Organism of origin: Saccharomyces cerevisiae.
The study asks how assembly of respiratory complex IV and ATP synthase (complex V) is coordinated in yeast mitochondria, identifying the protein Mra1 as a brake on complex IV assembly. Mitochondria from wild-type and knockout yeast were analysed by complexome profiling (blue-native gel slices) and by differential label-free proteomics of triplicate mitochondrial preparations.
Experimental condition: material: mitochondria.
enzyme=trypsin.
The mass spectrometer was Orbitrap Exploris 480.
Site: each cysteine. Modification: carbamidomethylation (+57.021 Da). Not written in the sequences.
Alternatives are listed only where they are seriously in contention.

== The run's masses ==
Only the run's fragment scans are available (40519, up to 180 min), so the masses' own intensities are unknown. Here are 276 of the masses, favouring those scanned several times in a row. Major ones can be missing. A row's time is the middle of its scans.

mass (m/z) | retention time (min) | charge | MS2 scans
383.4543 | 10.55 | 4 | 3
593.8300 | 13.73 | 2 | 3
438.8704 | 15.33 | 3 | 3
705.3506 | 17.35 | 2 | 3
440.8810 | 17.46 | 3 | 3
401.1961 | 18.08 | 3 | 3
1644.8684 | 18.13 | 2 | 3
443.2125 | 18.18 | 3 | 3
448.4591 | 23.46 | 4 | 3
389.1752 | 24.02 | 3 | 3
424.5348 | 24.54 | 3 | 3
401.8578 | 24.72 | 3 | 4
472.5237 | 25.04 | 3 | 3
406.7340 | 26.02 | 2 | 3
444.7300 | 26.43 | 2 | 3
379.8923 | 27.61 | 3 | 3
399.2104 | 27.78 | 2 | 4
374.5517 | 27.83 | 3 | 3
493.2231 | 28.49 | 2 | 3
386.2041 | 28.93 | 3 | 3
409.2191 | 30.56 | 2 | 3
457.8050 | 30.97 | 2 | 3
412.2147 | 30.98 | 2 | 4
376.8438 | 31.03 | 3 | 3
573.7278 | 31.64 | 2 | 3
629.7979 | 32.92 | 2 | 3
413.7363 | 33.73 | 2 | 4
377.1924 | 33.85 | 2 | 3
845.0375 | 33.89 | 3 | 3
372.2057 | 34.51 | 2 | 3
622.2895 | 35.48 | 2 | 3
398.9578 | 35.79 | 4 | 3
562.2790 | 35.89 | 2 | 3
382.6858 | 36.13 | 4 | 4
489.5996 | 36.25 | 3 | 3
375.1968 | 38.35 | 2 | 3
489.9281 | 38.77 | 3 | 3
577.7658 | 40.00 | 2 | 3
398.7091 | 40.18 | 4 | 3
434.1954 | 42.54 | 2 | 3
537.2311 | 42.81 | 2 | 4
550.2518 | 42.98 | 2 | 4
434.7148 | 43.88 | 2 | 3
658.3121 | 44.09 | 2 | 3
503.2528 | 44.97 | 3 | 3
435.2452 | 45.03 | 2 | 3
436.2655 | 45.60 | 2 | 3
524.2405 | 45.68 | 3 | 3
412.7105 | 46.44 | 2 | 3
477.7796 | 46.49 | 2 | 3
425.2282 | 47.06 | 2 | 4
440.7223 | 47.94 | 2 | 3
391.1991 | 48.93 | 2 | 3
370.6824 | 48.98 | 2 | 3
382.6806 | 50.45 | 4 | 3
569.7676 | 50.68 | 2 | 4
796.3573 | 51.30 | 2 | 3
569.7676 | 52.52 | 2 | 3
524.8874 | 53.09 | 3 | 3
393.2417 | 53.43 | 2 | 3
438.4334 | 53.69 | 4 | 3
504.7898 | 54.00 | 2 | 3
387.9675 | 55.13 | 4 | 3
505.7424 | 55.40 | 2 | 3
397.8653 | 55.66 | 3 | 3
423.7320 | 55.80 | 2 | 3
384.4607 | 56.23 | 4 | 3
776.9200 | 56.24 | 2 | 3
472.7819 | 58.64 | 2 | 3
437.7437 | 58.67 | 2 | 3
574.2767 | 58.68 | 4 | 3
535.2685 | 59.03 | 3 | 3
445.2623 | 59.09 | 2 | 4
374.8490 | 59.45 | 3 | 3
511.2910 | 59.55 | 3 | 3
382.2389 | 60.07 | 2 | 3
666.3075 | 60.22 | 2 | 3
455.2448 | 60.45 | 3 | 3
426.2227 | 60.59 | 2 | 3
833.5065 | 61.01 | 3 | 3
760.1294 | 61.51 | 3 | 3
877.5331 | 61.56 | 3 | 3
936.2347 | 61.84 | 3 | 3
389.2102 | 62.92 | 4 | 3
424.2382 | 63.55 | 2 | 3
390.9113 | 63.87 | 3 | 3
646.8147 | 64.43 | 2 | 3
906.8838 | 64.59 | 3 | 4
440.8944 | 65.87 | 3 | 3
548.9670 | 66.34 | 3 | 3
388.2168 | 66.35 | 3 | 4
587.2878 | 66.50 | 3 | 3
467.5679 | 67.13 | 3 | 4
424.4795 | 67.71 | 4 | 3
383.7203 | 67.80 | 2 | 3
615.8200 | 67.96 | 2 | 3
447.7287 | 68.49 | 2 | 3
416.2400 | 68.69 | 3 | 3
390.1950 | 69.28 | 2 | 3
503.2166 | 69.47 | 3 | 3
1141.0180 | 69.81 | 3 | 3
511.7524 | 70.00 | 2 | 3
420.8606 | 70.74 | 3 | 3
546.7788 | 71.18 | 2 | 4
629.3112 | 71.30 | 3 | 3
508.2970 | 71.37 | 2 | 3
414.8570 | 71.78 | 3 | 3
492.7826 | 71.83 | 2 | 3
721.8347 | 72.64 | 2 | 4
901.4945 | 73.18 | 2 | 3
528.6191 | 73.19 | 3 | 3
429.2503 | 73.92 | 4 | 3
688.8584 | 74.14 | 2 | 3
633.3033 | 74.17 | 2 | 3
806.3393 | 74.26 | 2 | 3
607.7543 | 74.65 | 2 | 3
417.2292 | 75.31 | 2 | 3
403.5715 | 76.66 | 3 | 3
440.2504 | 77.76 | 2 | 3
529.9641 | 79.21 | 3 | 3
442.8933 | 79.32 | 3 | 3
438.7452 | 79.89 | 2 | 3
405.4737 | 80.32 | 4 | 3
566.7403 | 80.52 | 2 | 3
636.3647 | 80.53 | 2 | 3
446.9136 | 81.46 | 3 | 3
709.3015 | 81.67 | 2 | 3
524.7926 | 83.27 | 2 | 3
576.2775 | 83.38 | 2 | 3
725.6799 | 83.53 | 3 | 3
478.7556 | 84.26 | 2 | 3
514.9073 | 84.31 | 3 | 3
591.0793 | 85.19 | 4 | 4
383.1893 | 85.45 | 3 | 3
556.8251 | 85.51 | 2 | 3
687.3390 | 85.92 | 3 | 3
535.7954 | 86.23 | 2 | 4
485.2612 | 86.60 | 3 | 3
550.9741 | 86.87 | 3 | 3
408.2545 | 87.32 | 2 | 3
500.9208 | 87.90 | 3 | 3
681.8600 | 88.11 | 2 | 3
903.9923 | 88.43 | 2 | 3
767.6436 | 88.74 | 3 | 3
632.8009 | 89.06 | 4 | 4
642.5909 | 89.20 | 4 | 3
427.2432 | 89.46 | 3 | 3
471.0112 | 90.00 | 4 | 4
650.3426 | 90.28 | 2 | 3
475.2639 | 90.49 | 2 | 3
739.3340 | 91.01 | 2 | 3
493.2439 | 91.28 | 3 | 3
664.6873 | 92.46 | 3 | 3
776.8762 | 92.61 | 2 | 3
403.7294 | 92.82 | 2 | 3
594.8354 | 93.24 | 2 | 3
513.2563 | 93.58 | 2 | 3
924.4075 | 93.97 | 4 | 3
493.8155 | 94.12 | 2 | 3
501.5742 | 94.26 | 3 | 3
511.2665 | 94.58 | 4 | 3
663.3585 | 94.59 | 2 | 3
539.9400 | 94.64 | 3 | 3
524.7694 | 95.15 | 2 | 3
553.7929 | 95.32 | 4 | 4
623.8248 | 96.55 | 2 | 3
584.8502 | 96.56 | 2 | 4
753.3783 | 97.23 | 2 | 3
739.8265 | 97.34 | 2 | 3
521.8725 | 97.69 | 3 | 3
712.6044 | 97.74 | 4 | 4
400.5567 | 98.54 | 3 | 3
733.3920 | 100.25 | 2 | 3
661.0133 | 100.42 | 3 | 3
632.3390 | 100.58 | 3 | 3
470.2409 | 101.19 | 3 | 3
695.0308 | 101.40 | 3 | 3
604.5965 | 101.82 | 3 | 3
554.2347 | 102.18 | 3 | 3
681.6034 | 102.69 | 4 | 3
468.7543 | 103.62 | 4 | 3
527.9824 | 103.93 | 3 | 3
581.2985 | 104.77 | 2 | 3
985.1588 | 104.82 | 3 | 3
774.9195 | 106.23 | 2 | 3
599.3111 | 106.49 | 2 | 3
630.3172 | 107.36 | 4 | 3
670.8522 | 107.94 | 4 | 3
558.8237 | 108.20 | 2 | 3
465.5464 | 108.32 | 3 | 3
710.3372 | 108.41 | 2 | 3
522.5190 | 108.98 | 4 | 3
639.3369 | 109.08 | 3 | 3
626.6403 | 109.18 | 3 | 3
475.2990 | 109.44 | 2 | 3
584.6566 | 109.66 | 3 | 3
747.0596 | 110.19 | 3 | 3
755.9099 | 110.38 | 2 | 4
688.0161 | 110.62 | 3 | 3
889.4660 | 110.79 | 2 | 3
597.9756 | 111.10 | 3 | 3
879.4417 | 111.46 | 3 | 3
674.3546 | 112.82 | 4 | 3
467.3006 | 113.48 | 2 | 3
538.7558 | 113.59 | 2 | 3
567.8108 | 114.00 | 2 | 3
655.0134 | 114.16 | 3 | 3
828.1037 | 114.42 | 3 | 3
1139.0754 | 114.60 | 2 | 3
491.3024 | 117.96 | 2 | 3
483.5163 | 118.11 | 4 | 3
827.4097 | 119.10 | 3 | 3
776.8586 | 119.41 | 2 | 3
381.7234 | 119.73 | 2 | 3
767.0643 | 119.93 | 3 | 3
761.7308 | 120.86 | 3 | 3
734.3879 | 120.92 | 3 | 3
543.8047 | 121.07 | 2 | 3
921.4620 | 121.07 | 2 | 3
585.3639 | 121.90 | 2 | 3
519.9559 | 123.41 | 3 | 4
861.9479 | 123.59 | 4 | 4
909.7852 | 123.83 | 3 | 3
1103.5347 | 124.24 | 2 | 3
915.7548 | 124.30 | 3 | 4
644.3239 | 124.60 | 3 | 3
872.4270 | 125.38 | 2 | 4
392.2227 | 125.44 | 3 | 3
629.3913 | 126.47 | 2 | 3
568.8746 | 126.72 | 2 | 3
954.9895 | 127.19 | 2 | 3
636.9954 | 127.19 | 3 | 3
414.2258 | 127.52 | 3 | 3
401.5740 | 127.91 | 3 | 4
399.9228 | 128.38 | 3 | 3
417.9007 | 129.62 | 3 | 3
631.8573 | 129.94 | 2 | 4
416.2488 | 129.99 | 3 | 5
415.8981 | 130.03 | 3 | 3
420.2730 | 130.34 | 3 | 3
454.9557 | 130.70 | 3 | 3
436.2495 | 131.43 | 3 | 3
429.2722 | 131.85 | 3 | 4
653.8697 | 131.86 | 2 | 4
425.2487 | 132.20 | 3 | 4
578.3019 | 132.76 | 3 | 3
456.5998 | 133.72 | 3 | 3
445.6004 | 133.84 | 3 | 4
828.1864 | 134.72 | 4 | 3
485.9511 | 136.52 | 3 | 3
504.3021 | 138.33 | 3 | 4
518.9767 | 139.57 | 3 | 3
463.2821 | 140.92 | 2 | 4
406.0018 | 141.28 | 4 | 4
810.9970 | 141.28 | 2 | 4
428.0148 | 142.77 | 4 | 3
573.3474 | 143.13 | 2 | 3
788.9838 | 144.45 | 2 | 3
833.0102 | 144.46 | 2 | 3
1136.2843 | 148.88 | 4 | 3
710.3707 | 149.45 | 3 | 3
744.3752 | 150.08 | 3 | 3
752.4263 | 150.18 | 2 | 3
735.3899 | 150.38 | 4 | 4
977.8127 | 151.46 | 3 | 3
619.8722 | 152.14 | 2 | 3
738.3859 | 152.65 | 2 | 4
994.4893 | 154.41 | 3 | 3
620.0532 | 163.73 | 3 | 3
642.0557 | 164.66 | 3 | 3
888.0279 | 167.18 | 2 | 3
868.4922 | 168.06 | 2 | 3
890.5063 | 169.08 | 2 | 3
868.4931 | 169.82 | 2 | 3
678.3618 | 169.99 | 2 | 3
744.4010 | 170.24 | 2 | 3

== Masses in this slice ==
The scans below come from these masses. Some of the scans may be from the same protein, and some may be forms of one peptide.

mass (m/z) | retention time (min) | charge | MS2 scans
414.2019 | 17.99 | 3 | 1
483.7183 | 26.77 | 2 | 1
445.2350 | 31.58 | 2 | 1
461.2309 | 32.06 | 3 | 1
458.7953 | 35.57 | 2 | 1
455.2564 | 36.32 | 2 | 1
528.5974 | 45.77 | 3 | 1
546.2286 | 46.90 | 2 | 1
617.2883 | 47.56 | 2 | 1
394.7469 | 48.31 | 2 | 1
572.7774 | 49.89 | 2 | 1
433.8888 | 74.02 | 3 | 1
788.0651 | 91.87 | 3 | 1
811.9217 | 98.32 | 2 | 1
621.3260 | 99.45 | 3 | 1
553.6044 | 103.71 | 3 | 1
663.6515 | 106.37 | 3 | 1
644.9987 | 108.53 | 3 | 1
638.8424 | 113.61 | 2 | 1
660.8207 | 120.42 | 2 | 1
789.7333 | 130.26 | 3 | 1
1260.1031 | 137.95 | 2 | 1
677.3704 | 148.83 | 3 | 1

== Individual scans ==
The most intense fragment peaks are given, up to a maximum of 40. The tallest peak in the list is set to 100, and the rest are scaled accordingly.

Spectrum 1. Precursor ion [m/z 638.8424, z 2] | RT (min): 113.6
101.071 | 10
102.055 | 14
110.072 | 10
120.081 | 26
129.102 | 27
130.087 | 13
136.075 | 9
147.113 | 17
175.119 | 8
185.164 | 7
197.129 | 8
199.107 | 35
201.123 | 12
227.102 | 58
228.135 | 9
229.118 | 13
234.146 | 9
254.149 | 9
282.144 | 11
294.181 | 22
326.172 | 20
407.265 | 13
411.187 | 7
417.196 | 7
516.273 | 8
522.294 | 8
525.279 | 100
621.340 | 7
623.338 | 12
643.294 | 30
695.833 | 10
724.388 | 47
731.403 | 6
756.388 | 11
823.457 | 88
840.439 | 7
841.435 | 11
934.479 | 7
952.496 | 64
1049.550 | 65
Labelled peaks: 147.113 (y1 +K); 294.181 (y2 +F); 407.265 (y3 +I); 522.294 (y4 +D); 623.338 (y5 +T); 724.388 (y6 +T); 823.457 (y7 +V); 952.496 (y8 +E); 1049.550 (y9 +P); 525.279 (y9^2+); 228.135 (b3 +GGI); 129.102 (y1-H2O); 130.087 (y1-NH3); 516.273 (y9-H2O^2+); 199.107 (PE-CO internal); 201.123 (VT internal); 227.102 (PE internal); 229.118 (EV internal); 326.172 (PEV internal); 417.196 (VTTD internal); 643.294 (PEVTTD internal); 102.055 (immonium E); 120.081 (immonium F)
Proposed peptide: GGIPEVTTDIFK
Confidence: confident, 99%
Other candidates: none close
From: Protein ECM18 (ECM18, Q04623)

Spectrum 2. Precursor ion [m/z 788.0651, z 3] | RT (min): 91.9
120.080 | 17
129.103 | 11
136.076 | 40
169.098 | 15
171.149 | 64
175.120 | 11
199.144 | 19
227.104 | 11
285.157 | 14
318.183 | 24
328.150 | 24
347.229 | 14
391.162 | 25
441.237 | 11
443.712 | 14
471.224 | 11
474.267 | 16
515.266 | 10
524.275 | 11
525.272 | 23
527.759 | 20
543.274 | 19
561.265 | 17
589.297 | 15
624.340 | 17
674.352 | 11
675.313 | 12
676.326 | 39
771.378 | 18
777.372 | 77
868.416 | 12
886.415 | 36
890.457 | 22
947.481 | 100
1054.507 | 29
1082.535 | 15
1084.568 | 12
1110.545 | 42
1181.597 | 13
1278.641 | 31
Labelled peaks: 175.120 (y1 +R); 474.267 (y4 +EVA); 589.297 (y5 +D); 676.326 (y6 +S); 777.372 (y7 +T); 890.457 (y8 +L); 947.481 (y9 +G); 1110.545 (y10 +Y); 1278.641 (y12 +PA); 1082.535 (y20^2+); 199.144 (b2 +VV); 1084.568 (b10); 1181.597 (b11 +P); 171.149 (a2); 169.098 (PA internal); 227.104 (PE internal); 136.076 (immonium Y)
Proposed peptide: VVPEKDLSTDPAYGLTSDEVAR
Confidence: confident, 99%
Other candidates: none close
From: Plasma membrane ATPase 2 (PMA2, P19657)

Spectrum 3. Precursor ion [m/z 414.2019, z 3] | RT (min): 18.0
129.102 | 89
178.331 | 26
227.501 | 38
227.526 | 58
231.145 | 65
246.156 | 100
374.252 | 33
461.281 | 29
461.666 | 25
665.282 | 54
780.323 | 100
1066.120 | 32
Labelled peaks: 246.156 (y2 +AR); 374.252 (y3 +K); 461.281 (y4 +S); 231.145 (y4^2+); 665.282 (b5); 780.323 (b6 +D)
Proposed peptide: TRYEDDSKAR
Confidence: probable, 90%
Other candidates: none close
From: Mitochondrial inner membrane protease ATP23 (ATP23, P53722)

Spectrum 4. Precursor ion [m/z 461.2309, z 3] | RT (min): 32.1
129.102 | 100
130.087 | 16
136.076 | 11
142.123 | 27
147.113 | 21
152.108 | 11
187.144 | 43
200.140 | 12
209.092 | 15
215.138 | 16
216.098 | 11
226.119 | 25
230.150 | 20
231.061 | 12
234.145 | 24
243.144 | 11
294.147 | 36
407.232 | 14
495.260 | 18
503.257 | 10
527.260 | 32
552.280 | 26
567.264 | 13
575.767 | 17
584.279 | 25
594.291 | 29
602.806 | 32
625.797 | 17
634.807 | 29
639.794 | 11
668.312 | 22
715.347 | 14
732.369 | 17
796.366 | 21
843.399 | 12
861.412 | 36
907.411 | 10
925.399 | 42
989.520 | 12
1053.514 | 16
Labelled peaks: 147.113 (y1 +K); 294.147 (y2 +M(+15.99)); 407.232 (y3 +I); 567.264 (y4 +C); 668.312 (y5 +T); 796.366 (y6 +Q); 925.399 (y7 +E); 1053.514 (y8 +K); 527.260 (y8^2+); 584.279 (y9^2+ +N); 634.807 (y10^2+ +T); 215.138 (b2 +LT); 129.102 (y1-H2O); 130.087 (y1-NH3); 230.150 (y2-CH4SO); 732.369 (y6-CH4SO); 861.412 (y7-CH4SO); 907.411 (y7-H2O); 495.260 (y8-CH4SO^2+); 552.280 (y9-CH4SO^2+); 575.767 (y9-NH3^2+); 602.806 (y10-CH4SO^2+); 625.797 (y10-H2O^2+); 187.144 (a2); 216.098 (TN internal); 243.144 (NK internal)
Proposed peptide: LTNKEQTCIM(+15.99)K
Confidence: confident, 99%
Other candidates: none close
From: Mitochondrial import inner membrane translocase subunit TIM9 (TIM9, O74700)

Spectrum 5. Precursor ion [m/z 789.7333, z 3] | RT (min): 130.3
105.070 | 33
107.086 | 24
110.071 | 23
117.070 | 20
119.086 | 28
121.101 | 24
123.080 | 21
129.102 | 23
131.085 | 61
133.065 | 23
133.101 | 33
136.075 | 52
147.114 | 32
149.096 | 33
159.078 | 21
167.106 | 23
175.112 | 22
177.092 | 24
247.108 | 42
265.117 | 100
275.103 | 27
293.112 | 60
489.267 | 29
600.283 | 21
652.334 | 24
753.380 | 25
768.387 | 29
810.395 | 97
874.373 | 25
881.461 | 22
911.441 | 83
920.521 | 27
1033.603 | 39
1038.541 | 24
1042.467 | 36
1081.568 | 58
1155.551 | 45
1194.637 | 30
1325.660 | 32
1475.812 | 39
Labelled peaks: 147.114 (y1 +K); 489.267 (y4 +DQV); 652.334 (y5 +Y); 753.380 (y6 +T); 810.395 (y7 +G); 911.441 (y8 +T); 1081.568 (y10 +GL); 1194.637 (y11 +I); 1475.812 (y14 +PAI); 293.112 (b2 +EY); 129.102 (y1-H2O); 275.103 (b2-H2O); 874.373 (b7-H2O); 1042.467 (b9-H2O); 1155.551 (b10-H2O); 1325.660 (b12-H2O); 265.117 (a2); 159.078 (TG internal); 110.071 (immonium H); 136.075 (immonium Y)
Proposed peptide: EYLSDFHPAIIGLTGTYDQVK
Confidence: confident, 99%
Other candidates: none close
From: Protein SCO2, mitochondrial (SCO2, P38072)

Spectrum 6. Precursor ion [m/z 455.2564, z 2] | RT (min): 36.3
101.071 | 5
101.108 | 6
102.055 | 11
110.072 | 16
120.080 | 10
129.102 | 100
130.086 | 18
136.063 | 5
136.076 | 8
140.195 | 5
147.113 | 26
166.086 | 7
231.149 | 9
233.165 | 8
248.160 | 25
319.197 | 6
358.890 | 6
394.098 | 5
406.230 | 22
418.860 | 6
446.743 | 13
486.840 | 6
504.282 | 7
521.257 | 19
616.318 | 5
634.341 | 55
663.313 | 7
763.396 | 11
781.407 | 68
Labelled peaks: 147.113 (y1 +K); 248.160 (y2 +T); 319.197 (y3 +A); 406.230 (y4 +S); 521.257 (y5 +D); 634.341 (y6 +I); 781.407 (y7 +F); 504.282 (b4); 763.396 (b7 +SAT); 129.102 (y1-H2O); 130.086 (y1-NH3); 101.108 (a1); 446.743 (p-NH3^2+); 120.080 (immonium F)
Proposed peptide: KFIDSATK
Confidence: confident, 99%
Other candidates: none close
From: Acyl-coenzyme A oxidase (POX1, P13711)

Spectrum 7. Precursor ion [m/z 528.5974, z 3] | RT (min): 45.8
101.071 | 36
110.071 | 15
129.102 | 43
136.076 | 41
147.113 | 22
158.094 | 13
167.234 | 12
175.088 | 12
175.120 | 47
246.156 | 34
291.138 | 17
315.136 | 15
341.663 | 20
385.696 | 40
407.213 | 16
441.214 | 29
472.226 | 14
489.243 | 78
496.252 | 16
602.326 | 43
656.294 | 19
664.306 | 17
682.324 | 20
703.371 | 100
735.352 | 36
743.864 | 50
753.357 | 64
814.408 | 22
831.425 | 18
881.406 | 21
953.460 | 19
Labelled peaks: 175.120 (y1 +R); 246.156 (y2 +A); 489.243 (y4 +NE); 602.326 (y5 +I); 703.371 (y6 +T); 831.425 (y7 +Q); 743.864 (y13^2+); 496.252 (y13^3+); 291.138 (b5^2+); 682.324 (b6 +T); 341.663 (b6^2+); 753.357 (b7 +A); 881.406 (b8 +Q); 441.214 (b8^2+); 158.094 (y1-NH3); 814.408 (y7-NH3); 407.213 (y7-H2O^2+); 664.306 (b6-H2O); 735.352 (b7-H2O); 101.071 (immonium Q)
Proposed peptide: PPRDDTAQTINEAR
Confidence: confident, 99%
Other candidates: none close
From: Plasma membrane ATPase 2 (PMA2, P19657)

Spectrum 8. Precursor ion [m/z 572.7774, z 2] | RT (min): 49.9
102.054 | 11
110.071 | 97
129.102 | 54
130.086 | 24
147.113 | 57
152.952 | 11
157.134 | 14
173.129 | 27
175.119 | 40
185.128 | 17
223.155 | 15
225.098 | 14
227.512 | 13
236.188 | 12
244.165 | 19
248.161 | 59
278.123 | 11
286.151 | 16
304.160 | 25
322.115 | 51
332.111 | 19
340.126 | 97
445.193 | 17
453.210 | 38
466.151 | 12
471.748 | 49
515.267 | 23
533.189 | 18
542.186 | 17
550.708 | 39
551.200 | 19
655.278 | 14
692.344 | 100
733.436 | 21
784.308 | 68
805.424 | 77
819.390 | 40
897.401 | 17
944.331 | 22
Labelled peaks: 147.113 (y1 +K); 248.161 (y2 +T); 692.344 (y6); 805.424 (y7 +I); 471.748 (y8^2+ +H); 515.267 (y9^2+ +S); 340.126 (b3 +DSH); 453.210 (b4 +I); 655.278 (b6 +SD); 784.308 (b7 +E); 897.401 (b8 +I); 129.102 (y1-H2O); 130.086 (y1-NH3); 322.115 (b3-H2O); 225.098 (SH internal); 332.111 (SDE internal); 445.193 (ISDE internal); 102.054 (immonium E); 110.071 (immonium H)
Proposed peptide: DSHISDEITK
Confidence: confident, 99%
Other candidates: none close
From: Acyl-coenzyme A oxidase (POX1, P13711)

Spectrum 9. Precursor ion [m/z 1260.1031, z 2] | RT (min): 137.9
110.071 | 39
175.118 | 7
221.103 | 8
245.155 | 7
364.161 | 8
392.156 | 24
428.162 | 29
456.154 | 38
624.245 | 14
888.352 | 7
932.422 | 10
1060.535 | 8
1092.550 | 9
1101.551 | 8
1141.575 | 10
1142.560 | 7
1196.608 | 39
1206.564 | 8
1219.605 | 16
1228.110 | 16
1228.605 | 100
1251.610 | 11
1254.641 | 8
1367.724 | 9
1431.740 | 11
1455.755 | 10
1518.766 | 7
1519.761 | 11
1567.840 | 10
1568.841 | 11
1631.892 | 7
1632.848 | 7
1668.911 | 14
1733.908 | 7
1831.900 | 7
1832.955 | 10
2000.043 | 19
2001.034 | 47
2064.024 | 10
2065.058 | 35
Labelled peaks: 175.118 (y1 +R); 932.422 (y8); 1431.740 (y13); 1518.766 (y14 +S); 2064.024 (y19); 456.154 (b3 +(+42.01)-M(+15.99)EH); 624.245 (b5 +PA); 888.352 (b7 +YT); 1254.641 (y12-CH4SO); 1367.724 (y13-CH4SO); 1567.840 (y15-CH4SO); 2000.043 (y19-CH4SO); 1092.550 (y20-NH3^2+); 392.156 (b3-CH4SO); 428.162 (a3); 1251.610 (p-NH3^2+); 364.161 (EHP internal); 110.071 (immonium H); 1519.761 (y14 isotope); 1568.841 (y15-CH4SO isotope)
Proposed peptide: (+42.01)-M(+15.99)EHPAYTLSLLTTAGGLM(+15.99)GYYR
Confidence: probable, 90%
Other candidates: none close
From: TMEM14 protein homolog YJR085C (YJR085C, P47131)

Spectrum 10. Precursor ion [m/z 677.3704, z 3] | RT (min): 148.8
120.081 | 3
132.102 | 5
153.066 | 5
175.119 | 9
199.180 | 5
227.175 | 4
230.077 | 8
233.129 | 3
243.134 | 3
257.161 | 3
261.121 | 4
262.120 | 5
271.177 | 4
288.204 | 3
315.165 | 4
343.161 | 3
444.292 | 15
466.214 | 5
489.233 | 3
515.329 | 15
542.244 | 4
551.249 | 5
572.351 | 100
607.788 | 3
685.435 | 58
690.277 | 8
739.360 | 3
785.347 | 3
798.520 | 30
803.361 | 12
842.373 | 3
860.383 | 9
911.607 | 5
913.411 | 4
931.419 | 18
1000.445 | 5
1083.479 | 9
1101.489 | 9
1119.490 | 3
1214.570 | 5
Labelled peaks: 175.119 (y1 +R); 288.204 (y2 +I); 444.292 (y4 +GV); 515.329 (y5 +A); 572.351 (y6 +G); 685.435 (y7 +L); 798.520 (y8 +L); 911.607 (y9 +L); 230.077 (b3 +DGG); 343.161 (b4 +L); 690.277 (b7 +EM(+15.99)A); 803.361 (b8 +L); 860.383 (b9 +G); 931.419 (b10 +A); 1119.490 (b12 +ST); 271.177 (y2-NH3); 739.360 (b8-CH4SO); 785.347 (b8-H2O); 842.373 (b9-H2O); 913.411 (b10-H2O); 1000.445 (b11-H2O); 1101.489 (b12-H2O); 1214.570 (b13-H2O); 315.165 (a4); 199.180 (LL-CO internal); 227.175 (LL internal); 243.134 (LE internal)
Proposed peptide: DGGLEM(+15.99)ALGASTLLLGAGVIR
Confidence: confident, 99%
Other candidates: none close
From: TMEM14 protein homolog YJR085C (YJR085C, P47131)

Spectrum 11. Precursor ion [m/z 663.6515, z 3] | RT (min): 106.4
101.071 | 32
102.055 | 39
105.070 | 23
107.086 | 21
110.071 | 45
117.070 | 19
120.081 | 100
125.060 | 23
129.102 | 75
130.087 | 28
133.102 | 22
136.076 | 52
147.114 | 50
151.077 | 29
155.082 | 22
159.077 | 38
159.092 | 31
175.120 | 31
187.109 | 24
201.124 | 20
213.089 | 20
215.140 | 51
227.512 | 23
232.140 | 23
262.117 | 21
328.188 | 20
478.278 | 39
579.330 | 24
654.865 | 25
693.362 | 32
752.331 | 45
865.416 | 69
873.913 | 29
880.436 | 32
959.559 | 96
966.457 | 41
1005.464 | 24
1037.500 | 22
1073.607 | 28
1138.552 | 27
Labelled peaks: 175.120 (y1 +R); 232.140 (y2 +G); 478.278 (y4 +FV); 579.330 (y5 +T); 693.362 (y6 +N); 865.416 (y8 +GD); 966.457 (y9 +T); 1037.500 (y10 +A); 1138.552 (y11 +T); 159.077 (b2 +TG); 752.331 (b7); 1005.464 (b10-H2O); 102.055 (immonium E); 120.081 (immonium F)
Proposed peptide: TGEAFM(+15.99)VVTATGDNTFVGR
Confidence: confident, 99%
Other candidates: none close
From: Plasma membrane ATPase 2 (PMA2, P19657)

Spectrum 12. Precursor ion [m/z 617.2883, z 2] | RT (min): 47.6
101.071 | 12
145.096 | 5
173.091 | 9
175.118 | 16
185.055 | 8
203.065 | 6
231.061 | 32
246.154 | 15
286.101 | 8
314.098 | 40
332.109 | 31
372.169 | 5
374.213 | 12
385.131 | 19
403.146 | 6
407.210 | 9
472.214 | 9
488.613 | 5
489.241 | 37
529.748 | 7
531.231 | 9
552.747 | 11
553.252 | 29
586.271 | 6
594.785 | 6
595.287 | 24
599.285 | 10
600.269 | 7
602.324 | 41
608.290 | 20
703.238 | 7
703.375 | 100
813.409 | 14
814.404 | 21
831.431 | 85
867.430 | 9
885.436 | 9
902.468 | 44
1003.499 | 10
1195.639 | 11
Relative to scan 7, this peptide measures about 350.21 Da lighter. Recurring here: scan 7's y1, y2, y4, y5, y6 and y7. Shifted by that mass: that scan's b6 to 332.109 (b3 here), b7 to 403.146 (b4 here).
Labelled peaks: 175.118 (y1 +R); 246.154 (y2 +A); 489.241 (y4 +NE); 602.324 (y5 +I); 703.375 (y6 +T); 831.431 (y7 +Q); 902.468 (y8 +A); 231.061 (b2 +DD); 332.109 (b3 +T); 403.146 (b4 +A); 472.214 (y4-NH3); 813.409 (y7-H2O); 814.404 (y7-NH3); 407.210 (y7-H2O^2+); 885.436 (y8-NH3); 314.098 (b3-H2O); 385.131 (b4-H2O); 203.065 (a2); 608.290 (p-H2O^2+); 145.096 (TA-CO internal); 173.091 (TA internal); 101.071 (immonium Q)
Proposed peptide: DDTAQTINEAR
Confidence: confident, 99%
Other candidates: none close
From: Plasma membrane ATPase 2 (PMA2, P19657)

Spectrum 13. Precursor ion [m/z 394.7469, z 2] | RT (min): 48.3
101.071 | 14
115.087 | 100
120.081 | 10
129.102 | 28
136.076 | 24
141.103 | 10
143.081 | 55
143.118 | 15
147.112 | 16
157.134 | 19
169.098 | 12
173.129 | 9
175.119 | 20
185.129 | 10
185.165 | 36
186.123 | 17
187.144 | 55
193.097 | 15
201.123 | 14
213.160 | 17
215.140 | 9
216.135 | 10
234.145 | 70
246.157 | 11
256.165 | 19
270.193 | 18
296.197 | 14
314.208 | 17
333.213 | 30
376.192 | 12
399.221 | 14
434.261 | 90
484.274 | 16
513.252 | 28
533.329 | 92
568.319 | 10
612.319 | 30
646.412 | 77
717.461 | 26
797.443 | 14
Labelled peaks: 147.112 (y1 +K); 234.145 (y2 +S); 333.213 (y3 +V); 434.261 (y4 +T); 533.329 (y5 +V); 646.412 (y6 +L); 143.081 (b2 +AA); 256.165 (b3 +L); 129.102 (y1-H2O); 216.135 (y2-H2O); 115.087 (a2); 157.134 (AL-CO internal); 173.129 (VT-CO internal); 185.129 (AL internal); 185.165 (LV-CO internal); 201.123 (VT internal); 213.160 (LV internal); 296.197 (LVT-H2O internal); 314.208 (LVT internal)
Proposed peptide: AALVTVSK
Confidence: confident, 99%
Other candidates: none close
From: Acyl-coenzyme A oxidase (POX1, P13711)

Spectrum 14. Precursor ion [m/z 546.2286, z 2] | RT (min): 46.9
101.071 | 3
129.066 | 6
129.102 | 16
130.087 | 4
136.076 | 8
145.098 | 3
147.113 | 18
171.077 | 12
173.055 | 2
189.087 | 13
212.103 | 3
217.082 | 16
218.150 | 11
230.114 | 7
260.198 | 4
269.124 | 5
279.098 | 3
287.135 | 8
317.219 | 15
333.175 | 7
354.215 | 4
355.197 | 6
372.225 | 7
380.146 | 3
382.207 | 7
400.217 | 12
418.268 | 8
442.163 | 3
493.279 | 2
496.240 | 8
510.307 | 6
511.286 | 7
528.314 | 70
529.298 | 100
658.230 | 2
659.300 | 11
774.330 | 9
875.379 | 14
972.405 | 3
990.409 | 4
Labelled peaks: 147.113 (y1 +K); 218.150 (y2 +A); 333.175 (y3 +D); 496.240 (y4 +Y); 659.300 (y5 +Y); 774.330 (y6 +D); 875.379 (y7 +T); 990.409 (y8 +D); 217.082 (b2 +TD); 129.102 (y1-H2O); 130.087 (y1-NH3); 189.087 (a2); 380.146 (TDY internal); 442.163 (DYY internal); 136.076 (immonium Y)
Proposed peptide: TDTDYYDAK
Confidence: confident, 99%
Other candidates: none close
From: Acyl-coenzyme A oxidase (POX1, P13711)

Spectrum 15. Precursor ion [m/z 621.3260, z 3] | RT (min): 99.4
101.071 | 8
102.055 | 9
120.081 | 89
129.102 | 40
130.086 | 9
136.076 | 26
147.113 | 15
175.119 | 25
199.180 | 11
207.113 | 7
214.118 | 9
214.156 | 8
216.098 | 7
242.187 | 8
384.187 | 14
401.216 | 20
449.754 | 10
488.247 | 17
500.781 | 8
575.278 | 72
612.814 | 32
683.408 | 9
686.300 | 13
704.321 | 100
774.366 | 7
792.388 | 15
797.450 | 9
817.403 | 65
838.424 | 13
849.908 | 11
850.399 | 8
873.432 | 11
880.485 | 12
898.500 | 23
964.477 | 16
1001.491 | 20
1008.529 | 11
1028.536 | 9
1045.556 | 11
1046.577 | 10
Labelled peaks: 175.119 (y1 +R); 401.216 (y3 +PE); 488.247 (y4 +S); 575.278 (y5 +S); 704.321 (y6 +E); 817.403 (y7 +L); 964.477 (y8 +F); 242.187 (b2 +IK); 683.408 (b6); 797.450 (b7 +N); 898.500 (b8 +T); 449.754 (b8^2+); 1045.556 (b9 +F); 384.187 (y3-NH3); 880.485 (b8-H2O); 1028.536 (b9-NH3); 214.118 (VN internal); 216.098 (NT internal); 101.071 (immonium Q); 102.055 (immonium E); 120.081 (immonium F)
Proposed peptide: IKVDQVNTFLESSPER
Confidence: confident, 98%
Other candidates: none close
From: Acyl-coenzyme A oxidase (POX1, P13711)

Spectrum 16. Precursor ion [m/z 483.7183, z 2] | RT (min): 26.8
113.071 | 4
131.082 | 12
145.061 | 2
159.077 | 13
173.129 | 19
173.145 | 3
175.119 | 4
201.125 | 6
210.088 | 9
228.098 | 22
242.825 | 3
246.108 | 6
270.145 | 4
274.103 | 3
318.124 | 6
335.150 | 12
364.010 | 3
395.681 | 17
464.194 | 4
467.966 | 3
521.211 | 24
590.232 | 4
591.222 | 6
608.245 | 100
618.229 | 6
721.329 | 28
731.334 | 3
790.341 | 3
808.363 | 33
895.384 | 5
Labelled peaks: 175.119 (y1 +R); 335.150 (y2 +C); 464.194 (y3 +E); 521.211 (y4 +G); 608.245 (y5 +S); 721.329 (y6 +L); 808.363 (y7 +S); 159.077 (b2 +AS); 246.108 (b3 +S); 318.124 (y2-NH3); 590.232 (y5-H2O); 591.222 (y5-NH3); 395.681 (y7-H2O^2+); 228.098 (b3-H2O); 131.082 (a2); 145.061 (SG internal); 173.129 (SL-CO internal); 201.125 (SL internal); 274.103 (SGE internal)
Proposed peptide: ASSLSGECR
Confidence: confident, 99%
Other candidates: none close
From: Mitochondrial inner membrane protease ATP23 (ATP23, P53722)

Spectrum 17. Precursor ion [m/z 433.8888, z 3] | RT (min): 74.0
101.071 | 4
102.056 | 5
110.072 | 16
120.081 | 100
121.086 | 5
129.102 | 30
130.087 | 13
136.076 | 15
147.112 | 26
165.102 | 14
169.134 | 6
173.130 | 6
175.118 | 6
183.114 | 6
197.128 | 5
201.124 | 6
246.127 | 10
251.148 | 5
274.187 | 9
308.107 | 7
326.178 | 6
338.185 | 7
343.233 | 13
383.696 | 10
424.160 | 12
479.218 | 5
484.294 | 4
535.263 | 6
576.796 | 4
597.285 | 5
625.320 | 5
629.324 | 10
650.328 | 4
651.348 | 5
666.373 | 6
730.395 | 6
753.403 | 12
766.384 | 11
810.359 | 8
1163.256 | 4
Labelled peaks: 147.112 (y1 +K); 343.233 (y3 +PV); 629.324 (y6 +GND); 766.384 (y7 +H); 383.696 (y7^2+); 576.796 (y10^2+ +CII); 308.107 (b2 +FC); 479.218 (b8^2+); 129.102 (y1-H2O); 130.087 (y1-NH3); 650.328 (p^2+); 169.134 (PV-CO internal); 197.128 (PV internal); 251.148 (IH internal); 424.160 (HGND internal); 110.072 (immonium H); 120.081 (immonium F)
Proposed peptide: FCIIHGNDPVK
Confidence: confident, 99%
Other candidates: none close
From: Early meiotic induction protein 1 (EMI1, Q04406)

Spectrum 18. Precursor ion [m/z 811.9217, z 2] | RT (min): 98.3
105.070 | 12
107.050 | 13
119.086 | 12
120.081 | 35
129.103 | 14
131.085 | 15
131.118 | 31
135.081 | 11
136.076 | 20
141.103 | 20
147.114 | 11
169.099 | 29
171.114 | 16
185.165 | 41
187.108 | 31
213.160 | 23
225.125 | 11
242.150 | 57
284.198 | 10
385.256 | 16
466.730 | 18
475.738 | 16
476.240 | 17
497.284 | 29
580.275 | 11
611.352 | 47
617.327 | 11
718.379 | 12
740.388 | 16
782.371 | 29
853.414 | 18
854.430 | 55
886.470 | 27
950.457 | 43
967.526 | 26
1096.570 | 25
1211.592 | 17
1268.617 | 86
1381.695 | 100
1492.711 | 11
Labelled peaks: 385.256 (y3 +PIR); 611.352 (y5 +PE); 740.388 (y6 +E); 854.430 (y7 +N); 967.526 (y8 +I); 1096.570 (y9 +E); 1211.592 (y10 +D); 1268.617 (y11 +G); 1381.695 (y12 +L); 242.150 (b2 +LQ); 1492.711 (y13-NH3); 225.125 (b2-NH3); 171.114 (LG internal)
Proposed peptide: LQLGDEINEPEPIR
Confidence: confident, 99%
Other candidates: none close
From: Protein SCO2, mitochondrial (SCO2, P38072)

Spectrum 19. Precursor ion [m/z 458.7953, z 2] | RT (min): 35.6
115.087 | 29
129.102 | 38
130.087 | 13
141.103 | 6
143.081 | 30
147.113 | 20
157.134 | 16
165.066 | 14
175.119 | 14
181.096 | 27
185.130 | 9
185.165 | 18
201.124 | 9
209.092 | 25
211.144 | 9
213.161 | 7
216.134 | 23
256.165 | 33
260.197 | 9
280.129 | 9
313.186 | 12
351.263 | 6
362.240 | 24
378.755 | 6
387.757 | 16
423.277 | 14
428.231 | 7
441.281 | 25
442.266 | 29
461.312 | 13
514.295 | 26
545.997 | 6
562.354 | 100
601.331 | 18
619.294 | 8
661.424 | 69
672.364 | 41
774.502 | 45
Relative to scan 13, the neutral mass is about 128.10 Da heavier. Recurring here: that scan's b2, b3 and y1. Shifted by that mass: that scan's y2 to 362.240 (y3 here), y3 to 461.312 (y4 here), y4 to 562.354 (y5 here), y5 to 661.424 (y6 here), y6 to 774.502 (y7 here).
Labelled peaks: 147.113 (y1 +K); 362.240 (y3 +SK); 461.312 (y4 +V); 562.354 (y5 +T); 661.424 (y6 +V); 774.502 (y7 +L); 387.757 (y7^2+); 423.277 (y8^2+ +A); 143.081 (b2 +AA); 256.165 (b3 +L); 129.102 (y1-H2O); 130.087 (y1-NH3); 378.755 (y7-H2O^2+); 115.087 (a2); 157.134 (AL-CO internal); 185.130 (AL internal); 185.165 (LV-CO internal); 201.124 (VT internal); 213.161 (LV internal); 216.134 (SK internal)
Proposed peptide: AALVTVSKK
Confidence: confident, 99%
Other candidates: none close
From: Acyl-coenzyme A oxidase (POX1, P13711)

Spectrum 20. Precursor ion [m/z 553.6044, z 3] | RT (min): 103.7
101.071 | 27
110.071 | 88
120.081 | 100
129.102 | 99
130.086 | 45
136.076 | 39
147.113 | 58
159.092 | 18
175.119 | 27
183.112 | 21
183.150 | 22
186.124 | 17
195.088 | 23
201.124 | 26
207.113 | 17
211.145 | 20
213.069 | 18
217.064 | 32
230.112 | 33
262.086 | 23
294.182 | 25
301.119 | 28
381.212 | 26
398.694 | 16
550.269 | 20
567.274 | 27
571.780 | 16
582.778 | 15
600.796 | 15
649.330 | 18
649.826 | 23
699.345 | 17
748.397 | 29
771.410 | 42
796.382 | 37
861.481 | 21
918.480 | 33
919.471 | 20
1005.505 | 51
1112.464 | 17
Labelled peaks: 147.113 (y1 +K); 294.182 (y2 +F); 381.212 (y3 +S); 771.410 (y7); 918.480 (y8 +F); 1005.505 (y9 +S); 571.780 (y10^2+ +H); 649.826 (y12^2+ +VG); 262.086 (b2 +M(+15.99)N); 129.102 (y1-H2O); 130.086 (y1-NH3); 183.112 (LS-H2O internal); 195.088 (GH internal); 201.124 (LS internal); 110.071 (immonium H); 120.081 (immonium F); 136.076 (immonium Y)
Proposed peptide: M(+15.99)NVVGHSFGGYLSFK
Confidence: confident, 99%
Other candidates: none close
From: Protein ECM18 (ECM18, Q04623)

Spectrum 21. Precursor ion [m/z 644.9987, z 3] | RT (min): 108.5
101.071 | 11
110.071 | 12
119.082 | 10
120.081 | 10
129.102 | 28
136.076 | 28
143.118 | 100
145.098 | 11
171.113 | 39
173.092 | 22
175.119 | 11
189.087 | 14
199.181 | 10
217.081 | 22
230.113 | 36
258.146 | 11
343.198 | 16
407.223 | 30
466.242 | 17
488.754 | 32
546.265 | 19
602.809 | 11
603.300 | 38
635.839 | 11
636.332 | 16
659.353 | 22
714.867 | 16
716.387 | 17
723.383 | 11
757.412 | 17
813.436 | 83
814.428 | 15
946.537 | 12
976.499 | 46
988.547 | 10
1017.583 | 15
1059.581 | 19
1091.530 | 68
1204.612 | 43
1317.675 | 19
Labelled peaks: 175.119 (y1 +R); 466.242 (y3 +QY); 603.300 (y4 +H); 716.387 (y5 +L); 813.436 (y6 +P); 407.223 (y6^2+); 976.499 (y7 +Y); 488.754 (y7^2+); 1091.530 (y8 +D); 546.265 (y8^2+); 1204.612 (y9 +I); 602.809 (y9^2+); 659.353 (y10^2+ +L); 723.383 (y11^2+ +Q); 171.113 (b2 +GL); 258.146 (b3 +S); 714.867 (y11-NH3^2+); 143.118 (a2); 189.087 (SE-CO internal); 217.081 (SE internal); 230.113 (TQ internal); 343.198 (TQL internal); 101.071 (immonium Q); 110.071 (immonium H); 136.076 (immonium Y)
Proposed peptide: GLSETQLIDYPLHQYR
Confidence: confident, 99%
Other candidates: none close
From: Acyl-coenzyme A oxidase (POX1, P13711)

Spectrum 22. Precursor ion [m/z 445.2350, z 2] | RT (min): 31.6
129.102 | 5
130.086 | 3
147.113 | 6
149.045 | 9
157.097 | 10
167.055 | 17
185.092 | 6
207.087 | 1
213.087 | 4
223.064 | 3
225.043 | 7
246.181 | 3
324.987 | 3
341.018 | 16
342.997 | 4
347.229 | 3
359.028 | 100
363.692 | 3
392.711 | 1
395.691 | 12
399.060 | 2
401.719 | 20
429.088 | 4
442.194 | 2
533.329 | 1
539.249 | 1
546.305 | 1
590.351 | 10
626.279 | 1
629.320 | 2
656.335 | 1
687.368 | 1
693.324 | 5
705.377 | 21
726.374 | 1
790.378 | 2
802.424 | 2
Labelled peaks: 147.113 (y1 +K); 246.181 (y2 +V); 347.229 (y3 +T); 533.329 (y5 +SV); 590.351 (y6 +G); 705.377 (y7 +D); 802.424 (y8 +P); 401.719 (y8^2+); 185.092 (b2 +SP); 129.102 (y1-H2O); 130.086 (y1-NH3); 687.368 (y7-H2O); 392.711 (y8-H2O^2+); 626.279 (b7-H2O); 157.097 (a2)
Proposed peptide: SPDGSVTVK
Confidence: confident, 99%
Other candidates: none close
From: Acyl-coenzyme A oxidase (POX1, P13711)

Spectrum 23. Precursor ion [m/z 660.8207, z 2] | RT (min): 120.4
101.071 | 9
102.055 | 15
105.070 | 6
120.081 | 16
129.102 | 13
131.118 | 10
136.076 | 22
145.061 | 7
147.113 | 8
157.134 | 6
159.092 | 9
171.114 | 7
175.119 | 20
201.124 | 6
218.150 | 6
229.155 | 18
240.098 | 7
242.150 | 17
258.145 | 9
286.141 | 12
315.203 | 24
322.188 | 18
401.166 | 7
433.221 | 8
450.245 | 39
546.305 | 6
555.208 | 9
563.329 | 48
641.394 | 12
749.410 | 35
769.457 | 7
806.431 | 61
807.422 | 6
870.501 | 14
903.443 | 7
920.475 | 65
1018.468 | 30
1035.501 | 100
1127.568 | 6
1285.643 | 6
Labelled peaks: 175.119 (y1 +R); 322.188 (y2 +F); 450.245 (y3 +Q); 563.329 (y4 +I); 749.410 (y5 +W); 806.431 (y6 +G); 920.475 (y7 +N); 1035.501 (y8 +D); 286.141 (b3 +DGI); 401.166 (b4 +D); 433.221 (y3-NH3); 546.305 (y4-NH3); 903.443 (y7-NH3); 1018.468 (y8-NH3); 555.208 (b6-NH3); 145.061 (a2); 258.145 (a3); 171.114 (GI internal); 242.150 (IQ internal); 101.071 (immonium Q); 120.081 (immonium F); 159.092 (immonium W)
Proposed peptide: DGIDNGWIQFR
Confidence: confident, 99%
Other candidates: none close
From: Acyl-coenzyme A oxidase (POX1, P13711)

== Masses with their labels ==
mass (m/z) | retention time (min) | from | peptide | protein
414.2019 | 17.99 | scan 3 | TRYEDDSKAR | ATP23
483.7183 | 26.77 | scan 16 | ASSLSGECR | ATP23
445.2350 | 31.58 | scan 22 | SPDGSVTVK | POX1
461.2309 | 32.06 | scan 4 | LTNKEQTCIM(+15.99)K | TIM9
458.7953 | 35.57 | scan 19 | AALVTVSKK | POX1
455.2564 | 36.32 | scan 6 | KFIDSATK | POX1
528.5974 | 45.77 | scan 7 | PPRDDTAQTINEAR | PMA2
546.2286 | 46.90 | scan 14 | TDTDYYDAK | POX1
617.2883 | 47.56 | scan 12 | DDTAQTINEAR | PMA2
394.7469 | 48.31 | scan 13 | AALVTVSK | POX1
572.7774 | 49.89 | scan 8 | DSHISDEITK | POX1
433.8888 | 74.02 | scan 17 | FCIIHGNDPVK | EMI1
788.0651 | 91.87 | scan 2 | VVPEKDLSTDPAYGLTSDEVAR | PMA2
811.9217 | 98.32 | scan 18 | LQLGDEINEPEPIR | SCO2
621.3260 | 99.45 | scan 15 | IKVDQVNTFLESSPER | POX1
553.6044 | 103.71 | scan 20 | M(+15.99)NVVGHSFGGYLSFK | ECM18
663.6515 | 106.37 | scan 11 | TGEAFM(+15.99)VVTATGDNTFVGR | PMA2
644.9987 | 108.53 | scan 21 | GLSETQLIDYPLHQYR | POX1
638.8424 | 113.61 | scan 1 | GGIPEVTTDIFK | ECM18
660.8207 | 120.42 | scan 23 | DGIDNGWIQFR | POX1
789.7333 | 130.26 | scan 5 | EYLSDFHPAIIGLTGTYDQVK | SCO2
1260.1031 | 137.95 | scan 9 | (+42.01)-M(+15.99)EHPAYTLSLLTTAGGLM(+15.99)GYYR | YJR085C
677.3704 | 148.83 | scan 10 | DGGLEM(+15.99)ALGASTLLLGAGVIR | YJR085C

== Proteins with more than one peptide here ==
- Scans 1 and 20: 2 peptides of Protein ECM18 (ECM18, Q04623). These scans cover residues 230-244 and 350-361 of its 453 residues.
- Scans 2, 7, 11 and 12: 4 peptides of Plasma membrane ATPase 2 (PMA2, P19657). These scans cover residues 103-124, 282-300 and 564-577 of its 947 residues.
- Scans 3 and 16: 2 peptides of Mitochondrial inner membrane protease ATP23 (ATP23, P53722). These scans cover residues 31-40 and 152-160 of its 227 residues.
- Scans 5 and 18: 2 peptides of Protein SCO2, mitochondrial (SCO2, P38072). These scans cover residues 58-71 and 199-219 of its 301 residues.
- Scans 6, 8, 13, 14, 15, 19, 21, 22 and 23: 9 peptides of Acyl-coenzyme A oxidase (POX1, P13711). These scans cover residues 29-44, 63-71, 283-293, 312-320, 371-386, 425-433, 505-512 and 606-615 of its 748 residues.
- Scans 9 and 10: 2 peptides of TMEM14 protein homolog YJR085C (YJR085C, P47131). These scans cover residues 1-22 and 51-71 of its 105 residues.